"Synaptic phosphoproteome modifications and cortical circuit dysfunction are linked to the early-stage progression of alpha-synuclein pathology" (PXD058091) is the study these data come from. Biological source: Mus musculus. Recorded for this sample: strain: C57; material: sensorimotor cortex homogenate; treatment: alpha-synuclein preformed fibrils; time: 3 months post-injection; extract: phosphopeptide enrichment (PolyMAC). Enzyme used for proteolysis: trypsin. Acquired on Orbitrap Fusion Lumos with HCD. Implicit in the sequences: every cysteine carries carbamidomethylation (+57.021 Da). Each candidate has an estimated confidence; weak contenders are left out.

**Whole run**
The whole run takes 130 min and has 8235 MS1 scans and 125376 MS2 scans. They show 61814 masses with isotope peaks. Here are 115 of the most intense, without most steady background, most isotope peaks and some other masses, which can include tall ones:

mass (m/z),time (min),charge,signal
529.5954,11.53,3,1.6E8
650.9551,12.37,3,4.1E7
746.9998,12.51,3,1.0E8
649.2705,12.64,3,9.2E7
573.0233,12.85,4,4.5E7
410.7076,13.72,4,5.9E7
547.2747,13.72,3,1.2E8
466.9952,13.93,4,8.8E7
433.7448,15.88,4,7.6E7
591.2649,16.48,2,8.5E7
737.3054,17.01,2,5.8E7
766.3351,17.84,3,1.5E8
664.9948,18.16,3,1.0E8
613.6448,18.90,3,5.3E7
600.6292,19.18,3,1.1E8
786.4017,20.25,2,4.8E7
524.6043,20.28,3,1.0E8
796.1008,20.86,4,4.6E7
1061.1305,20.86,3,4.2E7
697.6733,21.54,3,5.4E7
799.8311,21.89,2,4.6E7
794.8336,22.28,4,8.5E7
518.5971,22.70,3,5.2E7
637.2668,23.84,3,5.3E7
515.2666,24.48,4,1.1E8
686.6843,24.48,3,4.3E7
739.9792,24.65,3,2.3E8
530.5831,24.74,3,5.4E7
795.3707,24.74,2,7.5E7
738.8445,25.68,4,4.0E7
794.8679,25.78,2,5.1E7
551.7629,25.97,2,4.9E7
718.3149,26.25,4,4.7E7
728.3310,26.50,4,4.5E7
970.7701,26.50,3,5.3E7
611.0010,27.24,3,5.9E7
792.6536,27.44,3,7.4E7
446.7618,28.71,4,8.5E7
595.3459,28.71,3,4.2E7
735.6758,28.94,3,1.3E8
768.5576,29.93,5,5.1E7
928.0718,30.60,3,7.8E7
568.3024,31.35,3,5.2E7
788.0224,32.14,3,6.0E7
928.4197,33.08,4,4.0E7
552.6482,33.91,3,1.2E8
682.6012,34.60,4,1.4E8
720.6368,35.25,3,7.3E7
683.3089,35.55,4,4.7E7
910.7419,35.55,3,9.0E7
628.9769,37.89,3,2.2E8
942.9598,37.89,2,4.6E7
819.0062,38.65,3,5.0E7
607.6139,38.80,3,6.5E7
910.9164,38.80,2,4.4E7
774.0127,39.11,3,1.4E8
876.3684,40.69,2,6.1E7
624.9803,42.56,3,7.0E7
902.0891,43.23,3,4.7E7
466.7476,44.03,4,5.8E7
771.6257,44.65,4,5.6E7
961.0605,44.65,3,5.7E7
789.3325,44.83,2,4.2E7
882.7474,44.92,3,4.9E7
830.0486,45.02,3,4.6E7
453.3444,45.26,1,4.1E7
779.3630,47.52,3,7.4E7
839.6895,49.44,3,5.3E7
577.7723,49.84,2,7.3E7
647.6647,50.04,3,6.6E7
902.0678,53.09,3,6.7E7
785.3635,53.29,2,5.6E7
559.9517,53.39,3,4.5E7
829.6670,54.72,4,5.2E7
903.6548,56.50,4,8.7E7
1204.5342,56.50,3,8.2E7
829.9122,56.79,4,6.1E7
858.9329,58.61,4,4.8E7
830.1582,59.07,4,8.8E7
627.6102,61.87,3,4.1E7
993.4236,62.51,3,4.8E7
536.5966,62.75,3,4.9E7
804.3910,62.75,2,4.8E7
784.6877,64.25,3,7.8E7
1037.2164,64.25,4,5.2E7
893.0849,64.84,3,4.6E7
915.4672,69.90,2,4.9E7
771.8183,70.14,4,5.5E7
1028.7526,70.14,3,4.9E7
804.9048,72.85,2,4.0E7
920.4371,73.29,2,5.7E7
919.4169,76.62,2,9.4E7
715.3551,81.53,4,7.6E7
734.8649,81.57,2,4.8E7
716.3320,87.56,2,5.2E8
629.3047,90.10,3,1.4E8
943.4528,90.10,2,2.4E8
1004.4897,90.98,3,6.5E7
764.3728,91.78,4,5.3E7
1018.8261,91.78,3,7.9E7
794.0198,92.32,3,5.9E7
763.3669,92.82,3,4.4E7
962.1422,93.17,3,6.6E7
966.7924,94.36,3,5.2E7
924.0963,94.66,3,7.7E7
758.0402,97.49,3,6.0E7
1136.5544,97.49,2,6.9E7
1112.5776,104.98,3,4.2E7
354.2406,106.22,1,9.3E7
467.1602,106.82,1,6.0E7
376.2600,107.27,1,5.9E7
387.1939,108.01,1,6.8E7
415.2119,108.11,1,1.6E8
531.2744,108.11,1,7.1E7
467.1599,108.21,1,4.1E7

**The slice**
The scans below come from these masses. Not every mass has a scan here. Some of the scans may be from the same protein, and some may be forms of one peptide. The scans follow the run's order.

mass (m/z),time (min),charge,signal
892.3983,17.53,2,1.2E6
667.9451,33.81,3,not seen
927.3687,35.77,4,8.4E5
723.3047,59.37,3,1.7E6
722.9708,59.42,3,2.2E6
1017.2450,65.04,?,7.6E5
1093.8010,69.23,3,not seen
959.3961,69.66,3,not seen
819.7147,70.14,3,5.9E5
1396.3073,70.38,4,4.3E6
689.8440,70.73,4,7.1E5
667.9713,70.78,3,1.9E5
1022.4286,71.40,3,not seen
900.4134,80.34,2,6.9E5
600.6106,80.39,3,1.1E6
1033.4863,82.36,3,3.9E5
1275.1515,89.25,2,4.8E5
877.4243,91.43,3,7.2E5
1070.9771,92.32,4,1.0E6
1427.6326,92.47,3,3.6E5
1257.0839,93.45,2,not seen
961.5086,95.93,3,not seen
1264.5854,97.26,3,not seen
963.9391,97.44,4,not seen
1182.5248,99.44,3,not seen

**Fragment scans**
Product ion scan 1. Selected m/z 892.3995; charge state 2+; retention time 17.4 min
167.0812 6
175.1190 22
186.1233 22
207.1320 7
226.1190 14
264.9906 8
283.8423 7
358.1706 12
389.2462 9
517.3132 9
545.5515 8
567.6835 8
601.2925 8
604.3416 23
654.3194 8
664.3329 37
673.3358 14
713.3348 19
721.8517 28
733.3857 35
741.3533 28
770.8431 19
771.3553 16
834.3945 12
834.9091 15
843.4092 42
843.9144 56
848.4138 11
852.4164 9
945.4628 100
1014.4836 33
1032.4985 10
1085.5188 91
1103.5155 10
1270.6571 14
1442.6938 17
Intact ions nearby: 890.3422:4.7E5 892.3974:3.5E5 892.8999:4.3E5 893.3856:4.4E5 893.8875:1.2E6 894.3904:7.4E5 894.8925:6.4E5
Possible peptides:
#1 GS(ph)VN(deam)GGKASPDESQTLR (confidence 0.55)
#2 GSVNGGKAS(ph)PDESQTLR with an M+1 precursor (confidence 0.35)
Protein: Disks large-associated protein 1 (Dlgap1, Q9D415)
Annotation (first sequence):
y1	175.1190
int GK	186.1233
b3-H3PO4	226.1190
int N(deam)GGK	358.1706
y3	389.2462
y4	517.3132
y5	604.3416
b8-H3PO4	654.3194
y13-H2O++	664.3329
y13++	673.3358
y14-H2O++	721.8517
y6	733.3857
b9-H3PO4	741.3533
p-H3PO4++	843.4092
p-H3PO4++ 13C	843.9144
y7	848.4138
y8	945.4628
y9-H2O	1014.4836
y9	1032.4985
y10-H2O	1085.5188
y10	1103.5155
y12-H2O	1270.6571
y14-H2O	1442.6938

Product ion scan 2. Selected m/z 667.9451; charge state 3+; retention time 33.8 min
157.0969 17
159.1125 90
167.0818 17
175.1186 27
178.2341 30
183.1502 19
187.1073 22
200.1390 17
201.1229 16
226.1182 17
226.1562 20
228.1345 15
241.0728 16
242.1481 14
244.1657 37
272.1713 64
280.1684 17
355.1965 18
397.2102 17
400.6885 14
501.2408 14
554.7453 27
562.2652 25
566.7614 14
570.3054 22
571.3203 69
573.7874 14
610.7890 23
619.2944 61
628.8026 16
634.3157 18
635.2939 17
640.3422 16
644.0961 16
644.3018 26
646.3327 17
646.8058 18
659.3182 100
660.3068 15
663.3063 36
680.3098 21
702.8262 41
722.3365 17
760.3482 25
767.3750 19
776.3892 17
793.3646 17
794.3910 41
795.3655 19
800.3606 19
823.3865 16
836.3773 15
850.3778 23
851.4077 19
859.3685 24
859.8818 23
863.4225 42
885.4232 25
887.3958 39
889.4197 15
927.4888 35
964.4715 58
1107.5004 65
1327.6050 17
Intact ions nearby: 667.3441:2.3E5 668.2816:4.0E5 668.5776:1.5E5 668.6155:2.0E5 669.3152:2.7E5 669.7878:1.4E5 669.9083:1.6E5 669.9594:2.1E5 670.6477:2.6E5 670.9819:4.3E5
Possible peptides:
#1 SVS(ph)EDSPLGYSHTEGNSR (confidence 0.95)
Protein: Probable ubiquitin carboxyl-terminal hydrolase MINDY-4 (Mindy4, Q3UQI9)
Annotation:
a2	159.1125
y1	175.1186
b2	187.1073
int SPLG	355.1965
y7++	400.6885
y5	562.2652
y11++	610.7890
p-H3PO4+++	635.2939
y12++	659.3182
y6	663.3063
y13++	702.8262
y14++	760.3482
y7	800.3606
y16-H3PO4++	859.3685
y8	887.3958
y10	1107.5004

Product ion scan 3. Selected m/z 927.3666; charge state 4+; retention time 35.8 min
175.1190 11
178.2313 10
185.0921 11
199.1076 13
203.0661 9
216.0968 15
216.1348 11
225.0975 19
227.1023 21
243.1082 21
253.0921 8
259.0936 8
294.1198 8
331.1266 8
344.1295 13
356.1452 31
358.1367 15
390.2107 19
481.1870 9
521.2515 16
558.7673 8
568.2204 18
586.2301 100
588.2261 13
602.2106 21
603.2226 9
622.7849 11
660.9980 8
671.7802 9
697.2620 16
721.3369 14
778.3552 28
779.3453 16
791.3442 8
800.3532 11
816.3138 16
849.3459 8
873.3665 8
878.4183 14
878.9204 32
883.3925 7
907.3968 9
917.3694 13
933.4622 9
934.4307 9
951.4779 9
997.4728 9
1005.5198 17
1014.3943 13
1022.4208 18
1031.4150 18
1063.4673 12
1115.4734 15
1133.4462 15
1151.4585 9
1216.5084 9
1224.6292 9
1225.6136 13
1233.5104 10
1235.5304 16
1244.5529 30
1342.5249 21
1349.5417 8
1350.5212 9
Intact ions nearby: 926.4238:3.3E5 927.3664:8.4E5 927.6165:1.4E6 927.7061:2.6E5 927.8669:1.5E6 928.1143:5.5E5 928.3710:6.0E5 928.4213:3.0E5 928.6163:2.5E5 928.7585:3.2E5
Possible peptides:
#1 SKAQKENS(ph)MEEPEEMDSQDAETTNTTEPMDHS (confidence 0.85)
#2 S(ph)KAQKENSMEEPEEMDSQDAETTNTTEPMDHS (confidence 0.05)
The doubt is over which residue is modified.
Protein: Deubiquitinating protein VCPIP1 (Vcpip1, Q8CDG3)
Annotation (first sequence):
b2-NH3	199.1076
int DS	203.0661
int SQ	216.0968
b2	216.1348
y2-H2O	225.0975
int EP	227.1023
y2	243.1082
int DH	253.0921
int EE	259.0936
int DSQ	331.1266
int PMD	344.1295
int EEP	356.1452
y3	358.1367
int PMDH	481.1870
y5-H2O	568.2204
y5	586.2301
int PEEMD	602.2106
b11-H3PO4++	622.7849
b11++	671.7802
y6-H2O	697.2620
b14-H3PO4++	800.3532
y7	816.3138
b14++	849.3459
y8	917.3694
y9-NH3	1014.3943
y9	1031.4150
y11	1233.5104
b11-H3PO4	1244.5529
b11	1342.5249

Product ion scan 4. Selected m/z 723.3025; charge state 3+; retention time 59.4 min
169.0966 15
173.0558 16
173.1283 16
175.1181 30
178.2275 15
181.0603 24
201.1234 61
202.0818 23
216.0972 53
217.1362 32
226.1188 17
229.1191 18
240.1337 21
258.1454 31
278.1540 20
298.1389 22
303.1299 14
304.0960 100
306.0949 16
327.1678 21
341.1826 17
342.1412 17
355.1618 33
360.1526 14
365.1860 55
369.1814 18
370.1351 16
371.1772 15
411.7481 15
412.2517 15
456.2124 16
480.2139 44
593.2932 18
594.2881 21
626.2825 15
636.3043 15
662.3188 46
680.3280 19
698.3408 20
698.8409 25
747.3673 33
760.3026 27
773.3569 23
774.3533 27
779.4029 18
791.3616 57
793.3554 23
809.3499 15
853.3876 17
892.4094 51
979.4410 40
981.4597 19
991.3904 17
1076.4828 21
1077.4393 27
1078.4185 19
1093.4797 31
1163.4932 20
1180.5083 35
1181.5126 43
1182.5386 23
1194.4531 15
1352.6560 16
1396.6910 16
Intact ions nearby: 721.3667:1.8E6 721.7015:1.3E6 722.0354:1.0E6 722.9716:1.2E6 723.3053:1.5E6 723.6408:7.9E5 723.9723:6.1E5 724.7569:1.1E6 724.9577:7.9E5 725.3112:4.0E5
Possible peptides:
#1 GDMISQSGLSNSTES(ph)LDSMK with an M+1 precursor (confidence 0.90)
#2 GDMISQSGLSNST(ph)ESLDSMK with an M+1 precursor (confidence 0.05)
The doubt is over which residue is modified.
Protein: Disks large-associated protein 1 (Dlgap1, Q9D415)
Annotation (first sequence):
b2	173.0558
int SGL-H2O	240.1337
int SGL	258.1454
y2	278.1540
int SQS	303.1299
b3	304.0960
int SQSG	360.1526
y3	365.1860
y4	480.2139
y5	593.2932
y6-H3PO4	662.3188
y6	760.3026
y7-H3PO4	791.3616
y8-H3PO4	892.4094
y9-H3PO4	979.4410
y10-H3PO4	1093.4797
y11-H3PO4	1180.5083
y11-H3PO4 13C	1181.5126

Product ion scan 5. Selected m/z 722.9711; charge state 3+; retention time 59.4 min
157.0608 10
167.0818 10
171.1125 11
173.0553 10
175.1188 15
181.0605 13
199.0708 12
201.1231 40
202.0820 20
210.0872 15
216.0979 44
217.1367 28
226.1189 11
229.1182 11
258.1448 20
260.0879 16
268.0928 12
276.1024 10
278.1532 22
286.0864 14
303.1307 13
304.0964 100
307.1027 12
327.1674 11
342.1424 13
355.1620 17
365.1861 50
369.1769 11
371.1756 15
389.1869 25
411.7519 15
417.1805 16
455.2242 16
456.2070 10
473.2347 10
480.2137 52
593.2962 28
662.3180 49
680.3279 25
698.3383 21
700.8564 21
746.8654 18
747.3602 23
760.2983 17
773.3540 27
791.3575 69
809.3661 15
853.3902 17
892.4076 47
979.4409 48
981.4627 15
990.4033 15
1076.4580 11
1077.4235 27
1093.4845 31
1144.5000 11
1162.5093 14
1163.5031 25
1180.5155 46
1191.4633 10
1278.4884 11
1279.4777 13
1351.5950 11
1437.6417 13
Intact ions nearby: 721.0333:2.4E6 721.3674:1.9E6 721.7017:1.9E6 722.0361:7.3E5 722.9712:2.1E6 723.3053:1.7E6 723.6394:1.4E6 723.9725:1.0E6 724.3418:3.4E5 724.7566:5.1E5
Possible peptides:
#1 GDMISQSGLSNSTES(ph)LDSMK (confidence 0.75)
#2 GDMISQSGLSNST(ph)ESLDSMK (confidence 0.25)
The doubt is over which residue is modified.
Protein: Disks large-associated protein 1 (Dlgap1, Q9D415)
Annotation (first sequence):
int GL	171.1125
b2	173.0553
int IS	201.1231
int SN	202.0820
int SQ	216.0979
int LD	229.1182
int SGL	258.1448
a3	276.1024
y2	278.1532
b3-H2O	286.0864
int SQS	303.1307
b3	304.0964
y3	365.1861
a4	389.1869
b4	417.1805
y4	480.2137
y5	593.2962
y6-H3PO4	662.3180
y6	760.2983
y7-H3PO4	791.3575
y8-H3PO4	892.4076
y9-H3PO4	979.4409
y9	1077.4235
y10-H3PO4	1093.4845
y11-H3PO4	1180.5155
y10	1191.4633
y11	1278.4884
y14-H3PO4	1437.6417

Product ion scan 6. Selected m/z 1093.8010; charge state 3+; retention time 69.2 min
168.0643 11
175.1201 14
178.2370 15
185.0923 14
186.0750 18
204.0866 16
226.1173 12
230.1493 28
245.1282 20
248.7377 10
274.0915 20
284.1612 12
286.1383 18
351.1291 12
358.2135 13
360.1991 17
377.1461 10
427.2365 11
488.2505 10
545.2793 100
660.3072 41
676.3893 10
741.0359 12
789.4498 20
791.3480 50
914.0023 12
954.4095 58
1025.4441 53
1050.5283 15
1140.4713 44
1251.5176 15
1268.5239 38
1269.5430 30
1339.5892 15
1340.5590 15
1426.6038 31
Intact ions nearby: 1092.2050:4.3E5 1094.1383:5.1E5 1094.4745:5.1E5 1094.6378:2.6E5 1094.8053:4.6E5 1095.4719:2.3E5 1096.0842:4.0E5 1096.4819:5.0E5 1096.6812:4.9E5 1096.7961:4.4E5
Possible peptides:
#1 TTTKPFIS(ph)ITAQS(ph)STESAQDAYMDGQGQR (confidence 0.15)
#2 TTTKPFIS(ph)ITAQSS(ph)TESAQDAYMDGQGQR (confidence 0.15)
#3 TTTKPFISIT(ph)AQS(ph)STESAQDAYMDGQGQR (confidence 0.10)
#4 TTTKPFISITAQS(ph)S(ph)TESAQDAYMDGQGQR (confidence 0.10)
The doubt is over which residue is modified.
Protein: Disks large-associated protein 1 (Dlgap1, Q9D415), if the peptide is right
Annotation (first sequence):
y1	175.1201
b2-H2O	185.0923
int TK	230.1493
int PF	245.1282
b3-H2O	286.1383
int PFI	358.2135
y3	360.1991
y5	545.2793
y6	660.3072
b7	789.4498
y7	791.3480
y8	954.4095
y9	1025.4441
y10	1140.4713
y11-NH3	1251.5176
y11	1268.5239
y13	1426.6038

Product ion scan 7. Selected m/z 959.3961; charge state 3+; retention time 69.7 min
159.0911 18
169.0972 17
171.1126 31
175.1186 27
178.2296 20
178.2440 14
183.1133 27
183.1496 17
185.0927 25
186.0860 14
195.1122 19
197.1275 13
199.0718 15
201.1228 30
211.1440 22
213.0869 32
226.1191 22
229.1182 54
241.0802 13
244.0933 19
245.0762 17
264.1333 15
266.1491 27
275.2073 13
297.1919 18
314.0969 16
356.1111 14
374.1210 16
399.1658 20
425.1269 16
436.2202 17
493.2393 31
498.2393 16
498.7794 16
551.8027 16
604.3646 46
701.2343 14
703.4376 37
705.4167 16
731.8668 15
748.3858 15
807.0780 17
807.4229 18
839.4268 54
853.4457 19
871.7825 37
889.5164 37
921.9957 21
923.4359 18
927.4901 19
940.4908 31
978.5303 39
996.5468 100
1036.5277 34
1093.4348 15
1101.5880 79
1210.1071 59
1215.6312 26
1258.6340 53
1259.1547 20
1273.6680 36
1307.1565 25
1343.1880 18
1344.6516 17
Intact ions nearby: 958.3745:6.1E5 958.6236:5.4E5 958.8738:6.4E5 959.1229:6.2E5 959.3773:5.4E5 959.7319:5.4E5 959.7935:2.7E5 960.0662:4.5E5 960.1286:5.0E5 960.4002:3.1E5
Possible peptides:
#1 LDEEDT(ph)DFEEDNENPDWVSELKK (confidence 0.90)
Protein: Serine/threonine-protein kinase Nek3 (Nek3, Q9R0A5)
Annotation:
Imm-W	159.0911
a2	201.1228
b2	229.1182
y2	275.2073
int DEE-H2O	356.1111
int DEE	374.1210
int PDW	399.1658
y5	604.3646
y6	703.4376
y7	889.5164
y9	1101.5880
y10	1215.6312

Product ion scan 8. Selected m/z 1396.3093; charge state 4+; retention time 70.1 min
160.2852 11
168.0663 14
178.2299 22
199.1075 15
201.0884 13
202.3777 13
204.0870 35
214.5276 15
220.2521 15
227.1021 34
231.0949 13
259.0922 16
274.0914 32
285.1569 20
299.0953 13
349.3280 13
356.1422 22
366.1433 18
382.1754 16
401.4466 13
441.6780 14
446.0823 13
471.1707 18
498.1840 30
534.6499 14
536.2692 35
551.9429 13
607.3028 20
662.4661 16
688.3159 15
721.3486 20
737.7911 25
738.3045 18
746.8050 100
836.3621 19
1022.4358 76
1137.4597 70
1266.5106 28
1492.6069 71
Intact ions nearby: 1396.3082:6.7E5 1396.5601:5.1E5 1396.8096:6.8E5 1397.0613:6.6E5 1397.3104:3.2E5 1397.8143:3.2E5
Possible peptides: unassigned

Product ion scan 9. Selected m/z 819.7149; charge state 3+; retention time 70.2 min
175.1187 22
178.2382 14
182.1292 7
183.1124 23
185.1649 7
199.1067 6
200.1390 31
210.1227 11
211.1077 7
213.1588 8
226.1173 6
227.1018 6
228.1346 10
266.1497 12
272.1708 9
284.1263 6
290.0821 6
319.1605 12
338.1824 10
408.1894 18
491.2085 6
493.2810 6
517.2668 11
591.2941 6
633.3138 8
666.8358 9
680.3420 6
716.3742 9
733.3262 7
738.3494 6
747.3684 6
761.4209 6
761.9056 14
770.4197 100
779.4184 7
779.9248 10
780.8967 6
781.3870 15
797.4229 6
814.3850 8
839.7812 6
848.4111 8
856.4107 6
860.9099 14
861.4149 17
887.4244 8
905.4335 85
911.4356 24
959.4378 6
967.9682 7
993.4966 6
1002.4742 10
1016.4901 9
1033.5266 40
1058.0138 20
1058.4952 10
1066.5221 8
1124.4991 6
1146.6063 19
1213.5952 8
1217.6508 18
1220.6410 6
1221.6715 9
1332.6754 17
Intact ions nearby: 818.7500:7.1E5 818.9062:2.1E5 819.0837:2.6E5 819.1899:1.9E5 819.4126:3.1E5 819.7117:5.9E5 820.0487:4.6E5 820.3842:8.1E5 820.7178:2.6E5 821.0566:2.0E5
Possible peptides:
#1 QVQS(ph)LTCEVDALKGTNESLER (confidence 0.98)
Protein: Vimentin (Vim, P20152)
Annotation:
y1	175.1187
a2	200.1390
b2-H2O	210.1227
b2-NH3	211.1077
b2	228.1346
int CE	290.0821
b3-H2O	338.1824
y9++	517.2668
y5	633.3138
y12++	666.8358
y13++	716.3742
y6	747.3684
y14++	780.8967
y7	848.4111
y15++	860.9099
y15++ 13C	861.4149
y8-H2O	887.4244
y8	905.4335
y16++	911.4356
y17++	967.9682
y9-NH3	1016.4901
y9	1033.5266
y19-H3PO4++	1066.5221
y10	1146.6063
y11	1217.6508
y12	1332.6754

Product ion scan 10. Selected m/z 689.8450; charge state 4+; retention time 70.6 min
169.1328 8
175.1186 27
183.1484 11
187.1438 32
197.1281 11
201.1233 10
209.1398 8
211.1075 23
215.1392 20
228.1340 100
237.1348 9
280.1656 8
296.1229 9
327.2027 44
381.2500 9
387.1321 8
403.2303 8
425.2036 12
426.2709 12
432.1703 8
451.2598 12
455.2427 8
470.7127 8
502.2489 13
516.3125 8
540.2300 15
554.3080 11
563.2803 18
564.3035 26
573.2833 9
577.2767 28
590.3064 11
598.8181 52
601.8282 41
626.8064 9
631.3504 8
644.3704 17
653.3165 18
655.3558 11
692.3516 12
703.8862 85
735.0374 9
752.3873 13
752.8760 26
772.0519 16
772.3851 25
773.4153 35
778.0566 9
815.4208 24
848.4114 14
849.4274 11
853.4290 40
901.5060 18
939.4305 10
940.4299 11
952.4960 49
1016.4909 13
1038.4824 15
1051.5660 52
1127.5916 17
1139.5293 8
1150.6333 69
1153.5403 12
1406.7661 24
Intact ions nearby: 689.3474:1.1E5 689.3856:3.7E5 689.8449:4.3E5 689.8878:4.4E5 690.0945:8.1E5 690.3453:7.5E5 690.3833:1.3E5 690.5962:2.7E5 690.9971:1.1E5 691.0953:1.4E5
Possible peptides:
#1 LTIQEHMYHVPLS(ph)PEKEQLLDR (confidence 0.99)
Protein: Family with sequence similarity 171, member A1 (Fam171a1, A2ATK9)
Annotation:
y1	175.1186
a2	187.1438
b2-H2O	197.1281
int HV-CO	209.1398
b2	215.1392
int HV	237.1348
y3	403.2303
int HMY	432.1703
y7++	451.2598
y12+++	502.2489
y4	516.3125
y9++	564.3035
b9++	577.2767
y10-H3PO4++	598.8181
b10++	626.8064
y5	644.3704
y11-H3PO4++	655.3558
y12-H3PO4++	703.8862
y12++	752.8760
y6	773.4153
b7	853.4290
y7	901.5060
b8	1016.4909
y9	1127.5916
b9	1153.5403
y12-H3PO4	1406.7661
Likely also present: VQVVVTVLDYDK, 2+, precursor 689.39. Ions: b2 228.1340, b3 327.2027, y3 425.2036, b4 426.2709, y4 540.2300, y5 653.3165, y8 952.4960, y9 1051.5660, y10 1150.6333

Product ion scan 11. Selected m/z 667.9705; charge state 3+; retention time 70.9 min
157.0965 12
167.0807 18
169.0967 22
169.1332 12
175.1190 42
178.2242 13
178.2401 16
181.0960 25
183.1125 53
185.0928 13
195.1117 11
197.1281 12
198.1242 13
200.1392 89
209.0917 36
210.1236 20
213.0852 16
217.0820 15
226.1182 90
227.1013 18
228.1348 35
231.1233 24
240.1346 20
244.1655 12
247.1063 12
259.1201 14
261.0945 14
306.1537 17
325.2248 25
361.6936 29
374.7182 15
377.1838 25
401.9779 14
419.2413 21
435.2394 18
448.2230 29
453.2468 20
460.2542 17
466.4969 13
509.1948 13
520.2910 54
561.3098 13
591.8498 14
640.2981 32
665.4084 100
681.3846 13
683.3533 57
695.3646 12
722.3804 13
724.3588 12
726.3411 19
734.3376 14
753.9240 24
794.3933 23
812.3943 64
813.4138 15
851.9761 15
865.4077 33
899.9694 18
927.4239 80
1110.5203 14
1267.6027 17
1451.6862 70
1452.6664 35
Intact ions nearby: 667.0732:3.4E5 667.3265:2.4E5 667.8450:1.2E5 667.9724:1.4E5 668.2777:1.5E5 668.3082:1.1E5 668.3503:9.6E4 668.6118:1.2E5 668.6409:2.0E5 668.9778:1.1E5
Possible peptides:
#1 QVPQPSSAS(ph)LDEYTLMR (confidence 0.75)
#2 QVPQPSS(ph)ASLDEYTLMR (confidence 0.15)
#3 QVPQPS(ph)SASLDEYTLMR (confidence 0.05)
The doubt is over which residue is modified.
Protein: Insulin receptor substrate 2 (Irs2, P81122)
Annotation (first sequence):
y1	175.1190
a2	200.1392
y3++	210.1236
b2	228.1348
y2	306.1537
y3	419.2413
b4-H2O	435.2394
b4	453.2468
y4	520.2910
y5	683.3533
b7	724.3588
y13-H3PO4++	726.3411
y6-H2O	794.3933
y6	812.3943
y7	927.4239
y11-H3PO4	1267.6027
y13-H3PO4	1451.6862

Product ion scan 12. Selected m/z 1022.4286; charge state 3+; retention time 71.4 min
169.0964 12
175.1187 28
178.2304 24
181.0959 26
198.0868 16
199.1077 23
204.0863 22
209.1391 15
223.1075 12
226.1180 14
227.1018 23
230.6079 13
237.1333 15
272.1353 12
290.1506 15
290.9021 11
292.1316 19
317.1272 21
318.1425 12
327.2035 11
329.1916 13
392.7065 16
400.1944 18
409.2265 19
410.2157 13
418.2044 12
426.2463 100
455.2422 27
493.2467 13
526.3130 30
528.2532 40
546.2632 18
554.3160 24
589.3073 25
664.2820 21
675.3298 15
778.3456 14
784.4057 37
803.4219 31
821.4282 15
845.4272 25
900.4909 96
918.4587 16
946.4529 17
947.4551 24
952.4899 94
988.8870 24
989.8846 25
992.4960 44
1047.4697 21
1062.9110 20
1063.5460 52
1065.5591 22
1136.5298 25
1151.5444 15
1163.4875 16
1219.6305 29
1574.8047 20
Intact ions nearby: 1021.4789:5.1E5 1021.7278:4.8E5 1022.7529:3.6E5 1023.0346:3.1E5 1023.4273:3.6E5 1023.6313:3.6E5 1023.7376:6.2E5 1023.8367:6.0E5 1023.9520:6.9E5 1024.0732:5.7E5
Possible peptides:
#1 YS(ph)PGYCSSDSPLDS(ph)PTKYPTLYPPGR (confidence 0.15)
#2 YSPGYCSSDS(ph)PLDS(ph)PTKYPTLYPPGR (confidence 0.10)
#3 YS(ph)PGYCSSDS(ph)PLDSPTKYPTLYPPGR (confidence 0.10)
The doubt is over which residue is modified.
Protein: Diacylglycerol lipase-beta (Daglb, Q91WC9), if the peptide is right
Annotation (first sequence):
y1	175.1187
int PGY	318.1425
int PTK	327.2035
y3	329.1916
y4	426.2463
y5	589.3073
y8	900.4909
y9	1063.5460

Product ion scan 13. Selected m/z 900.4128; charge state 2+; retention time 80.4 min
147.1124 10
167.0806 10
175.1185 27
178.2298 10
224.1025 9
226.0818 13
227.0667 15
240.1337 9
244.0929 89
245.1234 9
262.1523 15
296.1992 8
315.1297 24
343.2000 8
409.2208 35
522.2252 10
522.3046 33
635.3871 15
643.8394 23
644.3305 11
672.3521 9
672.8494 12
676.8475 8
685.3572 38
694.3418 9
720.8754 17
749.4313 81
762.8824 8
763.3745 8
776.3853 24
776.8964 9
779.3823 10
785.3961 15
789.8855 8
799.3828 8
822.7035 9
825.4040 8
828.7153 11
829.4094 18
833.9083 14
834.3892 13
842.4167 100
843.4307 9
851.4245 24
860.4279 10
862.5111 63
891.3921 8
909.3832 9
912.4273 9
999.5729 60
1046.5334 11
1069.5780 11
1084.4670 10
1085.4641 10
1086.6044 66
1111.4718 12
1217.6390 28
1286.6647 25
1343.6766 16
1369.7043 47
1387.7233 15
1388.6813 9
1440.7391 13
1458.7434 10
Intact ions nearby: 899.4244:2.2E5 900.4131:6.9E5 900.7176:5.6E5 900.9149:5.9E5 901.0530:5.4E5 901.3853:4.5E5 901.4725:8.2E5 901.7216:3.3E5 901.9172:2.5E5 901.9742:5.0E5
Possible peptides:
#1 DQATS(ph)MSHINLLFSR (confidence 0.98)
Protein: Family with sequence similarity 171, member A1 (Fam171a1, A2ATK9)
Annotation:
y1	175.1185
b2-H2O	226.0818
b2-NH3	227.0667
b2	244.0929
y2-NH3	245.1234
y2	262.1523
b3	315.1297
y3	409.2208
y4	522.3046
y5	635.3871
y11-H3PO4++	643.8394
y6	749.4313
y14-NH3++	834.3892
p-H3PO4++	851.4245
y7	862.5111
y8	999.5729
y9-NH3	1069.5780
y9	1086.6044
y10	1217.6390
y11-H3PO4	1286.6647
y12-H3PO4	1387.7233
y13-H3PO4	1458.7434

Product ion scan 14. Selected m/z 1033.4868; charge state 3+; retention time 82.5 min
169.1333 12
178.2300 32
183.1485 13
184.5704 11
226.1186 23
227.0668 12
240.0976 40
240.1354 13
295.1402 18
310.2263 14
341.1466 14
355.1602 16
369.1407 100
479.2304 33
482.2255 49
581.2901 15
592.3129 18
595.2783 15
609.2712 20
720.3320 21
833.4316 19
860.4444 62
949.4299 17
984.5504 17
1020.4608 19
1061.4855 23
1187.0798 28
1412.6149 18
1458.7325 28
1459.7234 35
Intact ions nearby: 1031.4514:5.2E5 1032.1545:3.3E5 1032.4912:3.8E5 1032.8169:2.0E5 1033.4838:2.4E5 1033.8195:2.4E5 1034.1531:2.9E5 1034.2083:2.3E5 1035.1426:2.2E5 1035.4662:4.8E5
Possible peptides:
#1 (pyro)-QQELVEPAQS(ph)PQELPVEICPSGSQGVTK (confidence 0.90)
Protein: Inositol hexakisphosphate and diphosphoinositol-pentakisphosphate kinase 1 (Ppip5k1, A2ARP1)
Annotation:
int PQ	226.1186
b2	240.0976
a3	341.1466
int PQE	355.1602
b3	369.1407
b4	482.2255
b5	581.2901
y9	860.4444
y10	1020.4608
y14	1458.7325
y14 13C	1459.7234

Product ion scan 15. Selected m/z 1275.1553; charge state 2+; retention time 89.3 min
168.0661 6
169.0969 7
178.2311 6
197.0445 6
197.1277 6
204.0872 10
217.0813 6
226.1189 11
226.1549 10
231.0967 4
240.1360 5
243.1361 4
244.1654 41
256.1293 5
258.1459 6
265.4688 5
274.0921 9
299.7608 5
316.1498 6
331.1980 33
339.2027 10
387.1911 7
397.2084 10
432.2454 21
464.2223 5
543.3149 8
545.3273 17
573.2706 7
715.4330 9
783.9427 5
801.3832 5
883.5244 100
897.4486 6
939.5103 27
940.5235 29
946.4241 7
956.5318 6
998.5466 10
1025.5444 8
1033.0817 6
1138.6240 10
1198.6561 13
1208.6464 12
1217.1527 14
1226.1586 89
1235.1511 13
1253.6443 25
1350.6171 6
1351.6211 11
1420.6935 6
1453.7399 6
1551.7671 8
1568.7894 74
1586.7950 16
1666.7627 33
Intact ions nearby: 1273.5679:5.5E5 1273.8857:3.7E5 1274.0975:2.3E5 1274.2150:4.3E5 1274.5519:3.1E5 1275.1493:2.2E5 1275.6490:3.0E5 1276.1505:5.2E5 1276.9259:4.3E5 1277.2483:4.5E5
Possible peptides:
#1 AVSEVSINRS(ph)LDSLDPAGLLTSPK (confidence 0.70)
#2 AVSEVS(ph)INRSLDSLDPAGLLTSPK (confidence 0.25)
The doubt is over which residue is modified.
Protein: Disks large-associated protein 1 (Dlgap1, Q9D415)
Annotation (first sequence):
int PA	169.0969
int SE	217.0813
int PAG	226.1189
y2-H2O	226.1549
b3-H2O	240.1360
y2	244.1654
b3	258.1459
int VSE	316.1498
y3	331.1980
int PAGL	339.2027
b4	387.1911
int LDPA	397.2084
y4	432.2454
y5	545.3273
y7	715.4330
y9	883.5244
b18-H3PO4++	897.4486
b9	956.5318
y10	998.5466
b10-H3PO4	1025.5444
y20-H3PO4++	1033.0817
b11-H3PO4	1138.6240
y12	1198.6561
p-H3PO4++	1226.1586
b12-H3PO4	1253.6443
b12	1351.6211
b14-H3PO4	1453.7399
b14	1551.7671
b15-H3PO4	1568.7894
b15	1666.7627

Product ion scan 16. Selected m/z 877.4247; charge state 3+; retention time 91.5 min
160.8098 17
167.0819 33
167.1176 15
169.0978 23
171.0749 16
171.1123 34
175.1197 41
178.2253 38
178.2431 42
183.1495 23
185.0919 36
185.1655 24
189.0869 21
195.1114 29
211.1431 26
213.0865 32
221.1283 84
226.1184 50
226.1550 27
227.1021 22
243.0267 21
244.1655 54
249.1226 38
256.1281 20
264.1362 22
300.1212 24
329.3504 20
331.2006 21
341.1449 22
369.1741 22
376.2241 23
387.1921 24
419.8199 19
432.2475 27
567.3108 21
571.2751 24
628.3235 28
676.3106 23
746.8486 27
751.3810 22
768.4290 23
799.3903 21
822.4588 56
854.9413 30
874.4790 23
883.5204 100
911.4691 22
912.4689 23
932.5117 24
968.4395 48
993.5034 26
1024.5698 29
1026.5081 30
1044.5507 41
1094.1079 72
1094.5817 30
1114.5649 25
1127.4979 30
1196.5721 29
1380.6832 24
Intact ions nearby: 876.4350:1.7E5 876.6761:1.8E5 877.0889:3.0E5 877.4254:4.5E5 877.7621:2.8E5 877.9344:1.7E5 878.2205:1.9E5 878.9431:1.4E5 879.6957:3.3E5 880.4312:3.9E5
Possible peptides:
#1 AVSEVS(ph)INRSLDS(ph)LDPAGLLTSPK with an M+1 precursor (confidence 0.35)
#2 AVSEVSINRS(ph)LDS(ph)LDPAGLLTSPK with an M+1 precursor (confidence 0.20)
#3 AVSEVS(ph)INRS(ph)LDSLDPAGLLTSPK with an M+1 precursor (confidence 0.10)
#4 AVS(ph)EVSINRSLDS(ph)LDPAGLLTSPK with an M+1 precursor (confidence 0.10)
The doubt is over which residue is modified.
Protein: Disks large-associated protein 1 (Dlgap1, Q9D415), if the peptide is right
Annotation (first sequence):
b2	171.1123
y2-H2O	226.1550
y2	244.1655
y3	331.2006
b4-H2O	369.1741
b4	387.1921
y4	432.2475
b12++	676.3106
y9	883.5204

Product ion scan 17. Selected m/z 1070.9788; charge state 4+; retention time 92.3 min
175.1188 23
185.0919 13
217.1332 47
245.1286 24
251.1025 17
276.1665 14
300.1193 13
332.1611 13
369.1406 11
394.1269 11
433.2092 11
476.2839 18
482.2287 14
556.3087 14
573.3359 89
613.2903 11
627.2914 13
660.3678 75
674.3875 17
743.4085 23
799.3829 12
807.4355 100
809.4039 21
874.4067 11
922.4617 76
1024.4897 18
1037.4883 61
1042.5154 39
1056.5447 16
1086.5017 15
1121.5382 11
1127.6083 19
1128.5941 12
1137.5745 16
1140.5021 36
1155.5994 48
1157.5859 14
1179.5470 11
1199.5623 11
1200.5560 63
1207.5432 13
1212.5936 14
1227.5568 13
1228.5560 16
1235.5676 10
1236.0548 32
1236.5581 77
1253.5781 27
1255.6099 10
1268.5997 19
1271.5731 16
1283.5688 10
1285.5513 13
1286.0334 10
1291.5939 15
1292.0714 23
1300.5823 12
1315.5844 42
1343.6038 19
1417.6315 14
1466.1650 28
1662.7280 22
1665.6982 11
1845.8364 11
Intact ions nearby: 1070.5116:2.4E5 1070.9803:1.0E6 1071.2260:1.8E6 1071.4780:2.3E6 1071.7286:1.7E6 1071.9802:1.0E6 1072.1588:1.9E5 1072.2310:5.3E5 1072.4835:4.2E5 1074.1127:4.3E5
Possible peptides:
#1 VKEFGIS(ph)PSDIPFSQGGGSRPDLS(ph)PSYDYDDFSPSITR (confidence 0.70)
#2 VKEFGIS(ph)PSDIPFSQGGGS(ph)RPDLSPSYDYDDFSPSITR (confidence 0.15)
The doubt is over which residue is modified.
Protein: Isoform 1 of Kinesin-like protein KIF2A (Kif2a, P28740-1)
Annotation (first sequence):
y1	175.1188
int PS	185.0919
int PF-CO	217.1332
int PF	245.1286
int SY	251.1025
y2	276.1665
int PSD	300.1193
int PFS	332.1611
int DYD	394.1269
y4	476.2839
y5-NH3	556.3087
y5	573.3359
b11++	627.2914
y6	660.3678
b6	674.3875
b7-H3PO4	743.4085
y7	807.4355
y8	922.4617
y9	1037.4883
b10-H3PO4	1042.5154
b10	1140.5021
b11-H3PO4	1155.5994
y10	1200.5560
y22-H3PO4++	1207.5432
b11-H2O	1235.5676
y23-H3PO4++	1236.0548
b11-NH3	1236.5581
b11	1253.5781
y11	1315.5844
y25-H3PO4++	1343.6038
y14	1662.7280

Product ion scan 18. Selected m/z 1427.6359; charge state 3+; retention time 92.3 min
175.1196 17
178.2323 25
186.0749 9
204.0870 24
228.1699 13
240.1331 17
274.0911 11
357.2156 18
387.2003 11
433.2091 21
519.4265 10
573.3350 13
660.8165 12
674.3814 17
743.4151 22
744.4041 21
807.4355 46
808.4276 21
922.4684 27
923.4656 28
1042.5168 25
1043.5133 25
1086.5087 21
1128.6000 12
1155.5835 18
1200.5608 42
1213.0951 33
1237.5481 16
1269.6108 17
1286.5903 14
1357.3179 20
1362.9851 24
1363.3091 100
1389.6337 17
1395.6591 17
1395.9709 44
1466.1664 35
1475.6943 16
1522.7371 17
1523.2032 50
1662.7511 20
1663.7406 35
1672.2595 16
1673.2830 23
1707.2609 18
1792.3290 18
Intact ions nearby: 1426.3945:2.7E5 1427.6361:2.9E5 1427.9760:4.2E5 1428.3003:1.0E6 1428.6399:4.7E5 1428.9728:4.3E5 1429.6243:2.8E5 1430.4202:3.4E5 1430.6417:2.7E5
Possible peptides:
#1 VKEFGIS(ph)PSDIPFSQGGGSRPDLS(ph)PSYDYDDFSPSITR (confidence 0.45)
#2 VKEFGIS(ph)PSDIPFS(ph)QGGGSRPDLSPSYDYDDFSPSITR (confidence 0.10)
#3 VKEFGIS(ph)PSDIPFSQGGGS(ph)RPDLSPSYDYDDFSPSITR (confidence 0.10)
#4 VKEFGISPS(ph)DIPFSQGGGSRPDLS(ph)PSYDYDDFSPSITR (confidence 0.05)
The doubt is over which residue is modified.
Protein: Isoform 1 of Kinesin-like protein KIF2A (Kif2a, P28740-1), if the peptide is right
Annotation (first sequence):
y1	175.1196
b2	228.1699
b3	357.2156
y5	573.3350
b6	674.3814
b7-H3PO4	743.4151
y7	807.4355
y8	922.4684
y8 13C	923.4656
b10-H3PO4	1042.5168
b10-H3PO4 13C	1043.5133
b11-H3PO4	1155.5835
y10	1200.5608
y14	1662.7511
y30-NH3++	1663.7406

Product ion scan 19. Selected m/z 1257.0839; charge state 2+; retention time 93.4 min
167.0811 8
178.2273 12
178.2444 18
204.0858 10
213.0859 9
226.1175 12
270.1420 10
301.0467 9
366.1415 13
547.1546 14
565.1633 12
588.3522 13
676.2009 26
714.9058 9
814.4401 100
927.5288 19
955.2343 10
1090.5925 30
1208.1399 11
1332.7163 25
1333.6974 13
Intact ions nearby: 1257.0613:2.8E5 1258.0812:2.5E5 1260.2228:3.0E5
Possible peptides:
#1 (pyro)-QNS(ph)ATESAESIEIYIPEAQTRL (confidence 0.70)
#2 (pyro)-QNSATES(ph)AESIEIYIPEAQTRL (confidence 0.10)
#3 (pyro)-QNSATESAES(ph)IEIYIPEAQTRL (confidence 0.05)
#4 (pyro)-QNSAT(ph)ESAESIEIYIPEAQTRL (confidence 0.05)
The doubt is over which residue is modified.
Protein: Disks large-associated protein 1 (Dlgap1, Q9D415)
Annotation (first sequence):
b4-H3PO4	366.1415
b5-H2O	547.1546
b5	565.1633
y5	588.3522
b6-H2O	676.2009
y7	814.4401
y8	927.5288
y9	1090.5925
y11	1332.7163

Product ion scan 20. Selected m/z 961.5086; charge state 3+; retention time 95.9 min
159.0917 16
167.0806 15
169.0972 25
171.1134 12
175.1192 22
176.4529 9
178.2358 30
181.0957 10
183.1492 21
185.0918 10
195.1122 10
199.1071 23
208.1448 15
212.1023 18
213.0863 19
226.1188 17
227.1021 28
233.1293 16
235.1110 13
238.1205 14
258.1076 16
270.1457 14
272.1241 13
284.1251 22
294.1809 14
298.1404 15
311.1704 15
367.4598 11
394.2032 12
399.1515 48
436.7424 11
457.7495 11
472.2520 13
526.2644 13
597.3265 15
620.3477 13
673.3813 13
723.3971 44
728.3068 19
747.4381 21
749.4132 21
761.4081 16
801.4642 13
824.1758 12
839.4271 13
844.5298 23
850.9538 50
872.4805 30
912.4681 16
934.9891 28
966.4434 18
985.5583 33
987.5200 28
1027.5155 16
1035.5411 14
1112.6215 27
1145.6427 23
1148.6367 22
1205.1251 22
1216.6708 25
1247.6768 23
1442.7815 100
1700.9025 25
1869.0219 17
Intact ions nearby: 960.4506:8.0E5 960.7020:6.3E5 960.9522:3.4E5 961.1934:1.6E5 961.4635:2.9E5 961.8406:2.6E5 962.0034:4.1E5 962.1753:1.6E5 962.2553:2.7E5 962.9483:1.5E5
Possible peptides:
#1 GLAHQLAS(ph)PGLTTLPEASDVASITLALR (confidence 0.85)
Protein: Serine/threonine-protein kinase mTOR (Mtor, Q9JLN9)
Annotation:
b2	171.1134
y1	175.1192
b10-H3PO4++	457.7495
b6	620.3477
y13++	673.3813
y8	844.5298
y11	1145.6427
y12	1216.6708
y14	1442.7815

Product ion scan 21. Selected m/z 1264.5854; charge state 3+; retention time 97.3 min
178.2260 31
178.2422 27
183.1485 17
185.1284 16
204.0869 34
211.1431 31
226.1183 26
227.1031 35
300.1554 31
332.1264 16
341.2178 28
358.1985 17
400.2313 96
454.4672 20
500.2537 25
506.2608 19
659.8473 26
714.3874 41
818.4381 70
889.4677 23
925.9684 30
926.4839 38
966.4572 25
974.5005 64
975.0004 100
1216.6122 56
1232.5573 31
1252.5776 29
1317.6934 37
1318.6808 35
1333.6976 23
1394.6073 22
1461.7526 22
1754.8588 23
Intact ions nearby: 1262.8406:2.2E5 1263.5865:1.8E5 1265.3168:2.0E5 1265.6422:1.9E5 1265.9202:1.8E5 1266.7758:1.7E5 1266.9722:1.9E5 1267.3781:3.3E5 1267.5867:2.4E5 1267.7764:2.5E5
Possible peptides:
#1 IADFGFSNEFTLGSKLDTFCGS(ph)PPYAAPELFQGK (confidence 0.15)
#2 IADFGFSNEFTLGS(ph)KLDTFCGSPPYAAPELFQGK (confidence 0.15)
#3 IADFGFSNEFTLGSKLDT(ph)FCGSPPYAAPELFQGK (confidence 0.10)
#4 IADFGFS(ph)NEFTLGSKLDTFCGSPPYAAPELFQGK (confidence 0.10)
The doubt is over which residue is modified.
Protein: MAP/microtubule affinity-regulating kinase 4 (Mark4, Q8CIP4), if the peptide is right
Annotation (first sequence):
b2	185.1284
b3	300.1554
y7	818.4381
y8	889.4677
y12	1317.6934

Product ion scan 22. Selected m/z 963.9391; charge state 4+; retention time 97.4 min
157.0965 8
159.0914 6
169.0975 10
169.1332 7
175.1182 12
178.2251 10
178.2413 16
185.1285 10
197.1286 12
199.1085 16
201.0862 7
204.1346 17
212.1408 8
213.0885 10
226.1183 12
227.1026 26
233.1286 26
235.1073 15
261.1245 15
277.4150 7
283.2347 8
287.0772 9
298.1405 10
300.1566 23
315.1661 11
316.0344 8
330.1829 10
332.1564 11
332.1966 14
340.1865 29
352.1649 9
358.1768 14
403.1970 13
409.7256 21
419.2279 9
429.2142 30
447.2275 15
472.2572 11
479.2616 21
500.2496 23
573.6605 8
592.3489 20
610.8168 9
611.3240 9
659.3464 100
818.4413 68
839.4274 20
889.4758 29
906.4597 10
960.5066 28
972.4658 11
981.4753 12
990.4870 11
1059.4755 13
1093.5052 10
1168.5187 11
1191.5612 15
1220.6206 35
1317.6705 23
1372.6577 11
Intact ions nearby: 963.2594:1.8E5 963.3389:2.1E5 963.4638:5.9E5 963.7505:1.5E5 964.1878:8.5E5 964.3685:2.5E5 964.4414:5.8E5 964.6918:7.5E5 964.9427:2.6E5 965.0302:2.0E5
Possible peptides:
#1 IADFGFS(ph)NEFTFGNKLDTFCGSPPYAAPELFQGK (confidence 0.35)
#2 IADFGFSNEFTFGNKLDTFCGS(ph)PPYAAPELFQGK (confidence 0.25)
#3 IADFGFSNEFT(ph)FGNKLDTFCGSPPYAAPELFQGK (confidence 0.20)
#4 IADFGFSNEFTFGNKLDT(ph)FCGSPPYAAPELFQGK (confidence 0.10)
The doubt is over which residue is modified.
Protein: Serine/threonine-protein kinase MARK2 (Mark2, Q05512)
Annotation (first sequence):
int AP	169.0975
b2	185.1285
int PE-CO	199.1085
y2	204.1346
int PE	227.1026
int PY-CO	233.1286
int YA	235.1073
int PY	261.1245
int APE	298.1405
b3	300.1566
y3-NH3	315.1661
y3	332.1966
int PEL	340.1865
int FGF	352.1649
int PPY	358.1768
int PYAA	403.1970
y7++	409.7256
a4	419.2279
b4-H2O	429.2142
b4	447.2275
y9-NH3++	472.2572
y4	479.2616
int PPYAA	500.2496
y5	592.3489
y11++	610.8168
y11++ 13C	611.3240
y12++	659.3464
y7	818.4413
y8	889.4758
y9	960.5066
y11	1220.6206
y12	1317.6705

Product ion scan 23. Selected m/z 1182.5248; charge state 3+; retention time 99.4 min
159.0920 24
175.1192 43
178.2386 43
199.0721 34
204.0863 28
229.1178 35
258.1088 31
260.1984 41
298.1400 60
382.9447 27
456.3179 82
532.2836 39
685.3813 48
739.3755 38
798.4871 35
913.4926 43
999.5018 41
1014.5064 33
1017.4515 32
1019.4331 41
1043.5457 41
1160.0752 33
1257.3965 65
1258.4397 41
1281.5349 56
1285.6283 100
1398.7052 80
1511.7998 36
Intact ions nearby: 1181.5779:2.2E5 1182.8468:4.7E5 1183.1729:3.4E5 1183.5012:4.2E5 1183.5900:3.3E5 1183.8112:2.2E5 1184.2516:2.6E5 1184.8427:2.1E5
Possible peptides:
#1 TGGGGGAS(ph)GSDEDEVSEVESFILDQEDLDNPVLK (confidence 0.35)
#2 TGGGGGASGS(ph)DEDEVSEVESFILDQEDLDNPVLK (confidence 0.25)
#3 T(ph)GGGGGASGSDEDEVSEVESFILDQEDLDNPVLK (confidence 0.15)
#4 TGGGGGASGSDEDEVS(ph)EVESFILDQEDLDNPVLK (confidence 0.10)
The doubt is over which residue is modified.
Protein: Ankyrin repeat and KH domain containing 1 (Ankhd1, E9PUR0)
Annotation (first sequence):
int EV	229.1178
int QE	258.1088
y2	260.1984
y4	456.3179
y6	685.3813
y7	798.4871
y8	913.4926
b14	1257.3965
y11	1285.6283
y12	1398.7052
y13	1511.7998

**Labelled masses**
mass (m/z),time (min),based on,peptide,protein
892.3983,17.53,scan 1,GS(ph)VN(deam)GGKASPDESQTLR (modification uncertain),Dlgap1
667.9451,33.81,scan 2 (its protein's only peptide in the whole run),SVS(ph)EDSPLGYSHTEGNSR,Mindy4 (rests on one peptide)
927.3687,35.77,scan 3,SKAQKENS(ph)MEEPEEMDSQDAETTNTTEPMDHS (site uncertain),Vcpip1
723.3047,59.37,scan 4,GDMISQSGLSNSTES(ph)LDSMK with an M+1 precursor (site uncertain),Dlgap1
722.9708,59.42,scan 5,GDMISQSGLSNSTES(ph)LDSMK (site uncertain),Dlgap1
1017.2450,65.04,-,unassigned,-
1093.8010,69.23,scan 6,TTTKPFIS(ph)ITAQS(ph)STESAQDAYMDGQGQR (only a guess),"Dlgap1, if the peptide is right"
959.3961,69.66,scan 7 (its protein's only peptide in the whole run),LDEEDT(ph)DFEEDNENPDWVSELKK,Nek3 (rests on one peptide)
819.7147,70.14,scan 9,QVQS(ph)LTCEVDALKGTNESLER,Vim
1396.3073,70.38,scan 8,unassigned,-
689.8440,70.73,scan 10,LTIQEHMYHVPLS(ph)PEKEQLLDR,Fam171a1
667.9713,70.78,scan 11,QVPQPSSAS(ph)LDEYTLMR (site uncertain),Irs2
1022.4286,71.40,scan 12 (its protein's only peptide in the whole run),YS(ph)PGYCSSDSPLDS(ph)PTKYPTLYPPGR (only a guess),"Daglb, if the peptide is right (rests on one peptide)"
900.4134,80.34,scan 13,DQATS(ph)MSHINLLFSR,Fam171a1
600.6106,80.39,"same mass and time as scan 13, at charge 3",DQATS(ph)MSHINLLFSR,Fam171a1
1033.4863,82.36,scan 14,(pyro)-QQELVEPAQS(ph)PQELPVEICPSGSQGVTK,Ppip5k1
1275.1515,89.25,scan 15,AVSEVSINRS(ph)LDSLDPAGLLTSPK (site uncertain),Dlgap1
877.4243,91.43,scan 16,AVSEVS(ph)INRSLDS(ph)LDPAGLLTSPK with an M+1 precursor (only a guess),"Dlgap1, if the peptide is right"
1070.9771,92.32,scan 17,VKEFGIS(ph)PSDIPFSQGGGSRPDLS(ph)PSYDYDDFSPSITR (site uncertain),Kif2a
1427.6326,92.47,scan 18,VKEFGIS(ph)PSDIPFSQGGGSRPDLS(ph)PSYDYDDFSPSITR (only a guess),"Kif2a, if the peptide is right"
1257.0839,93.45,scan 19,(pyro)-QNS(ph)ATESAESIEIYIPEAQTRL (site uncertain),Dlgap1
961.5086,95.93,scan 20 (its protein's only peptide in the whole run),GLAHQLAS(ph)PGLTTLPEASDVASITLALR,Mtor (rests on one peptide)
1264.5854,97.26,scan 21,IADFGFSNEFTLGSKLDTFCGS(ph)PPYAAPELFQGK (only a guess),"Mark4, if the peptide is right"
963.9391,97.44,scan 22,IADFGFS(ph)NEFTFGNKLDTFCGSPPYAAPELFQGK (site uncertain),Mark2
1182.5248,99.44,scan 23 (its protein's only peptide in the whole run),TGGGGGAS(ph)GSDEDEVSEVESFILDQEDLDNPVLK (site uncertain),Ankhd1 (rests on one peptide)

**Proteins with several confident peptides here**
- Scans 1, 4, 5, 15 and 19: 4 peptides of Disks large-associated protein 1 (Dlgap1, Q9D415). These scans cover residues 161-177, 416-439, 594-613 and 971-992 of its 992 residues. Scans 6 and 16 may belong here too.
- Scans 10 and 13: 2 peptides of Family with sequence similarity 171, member A1 (Fam171a1, A2ATK9). These scans cover residues 354-368 and 513-534 of its 892 residues.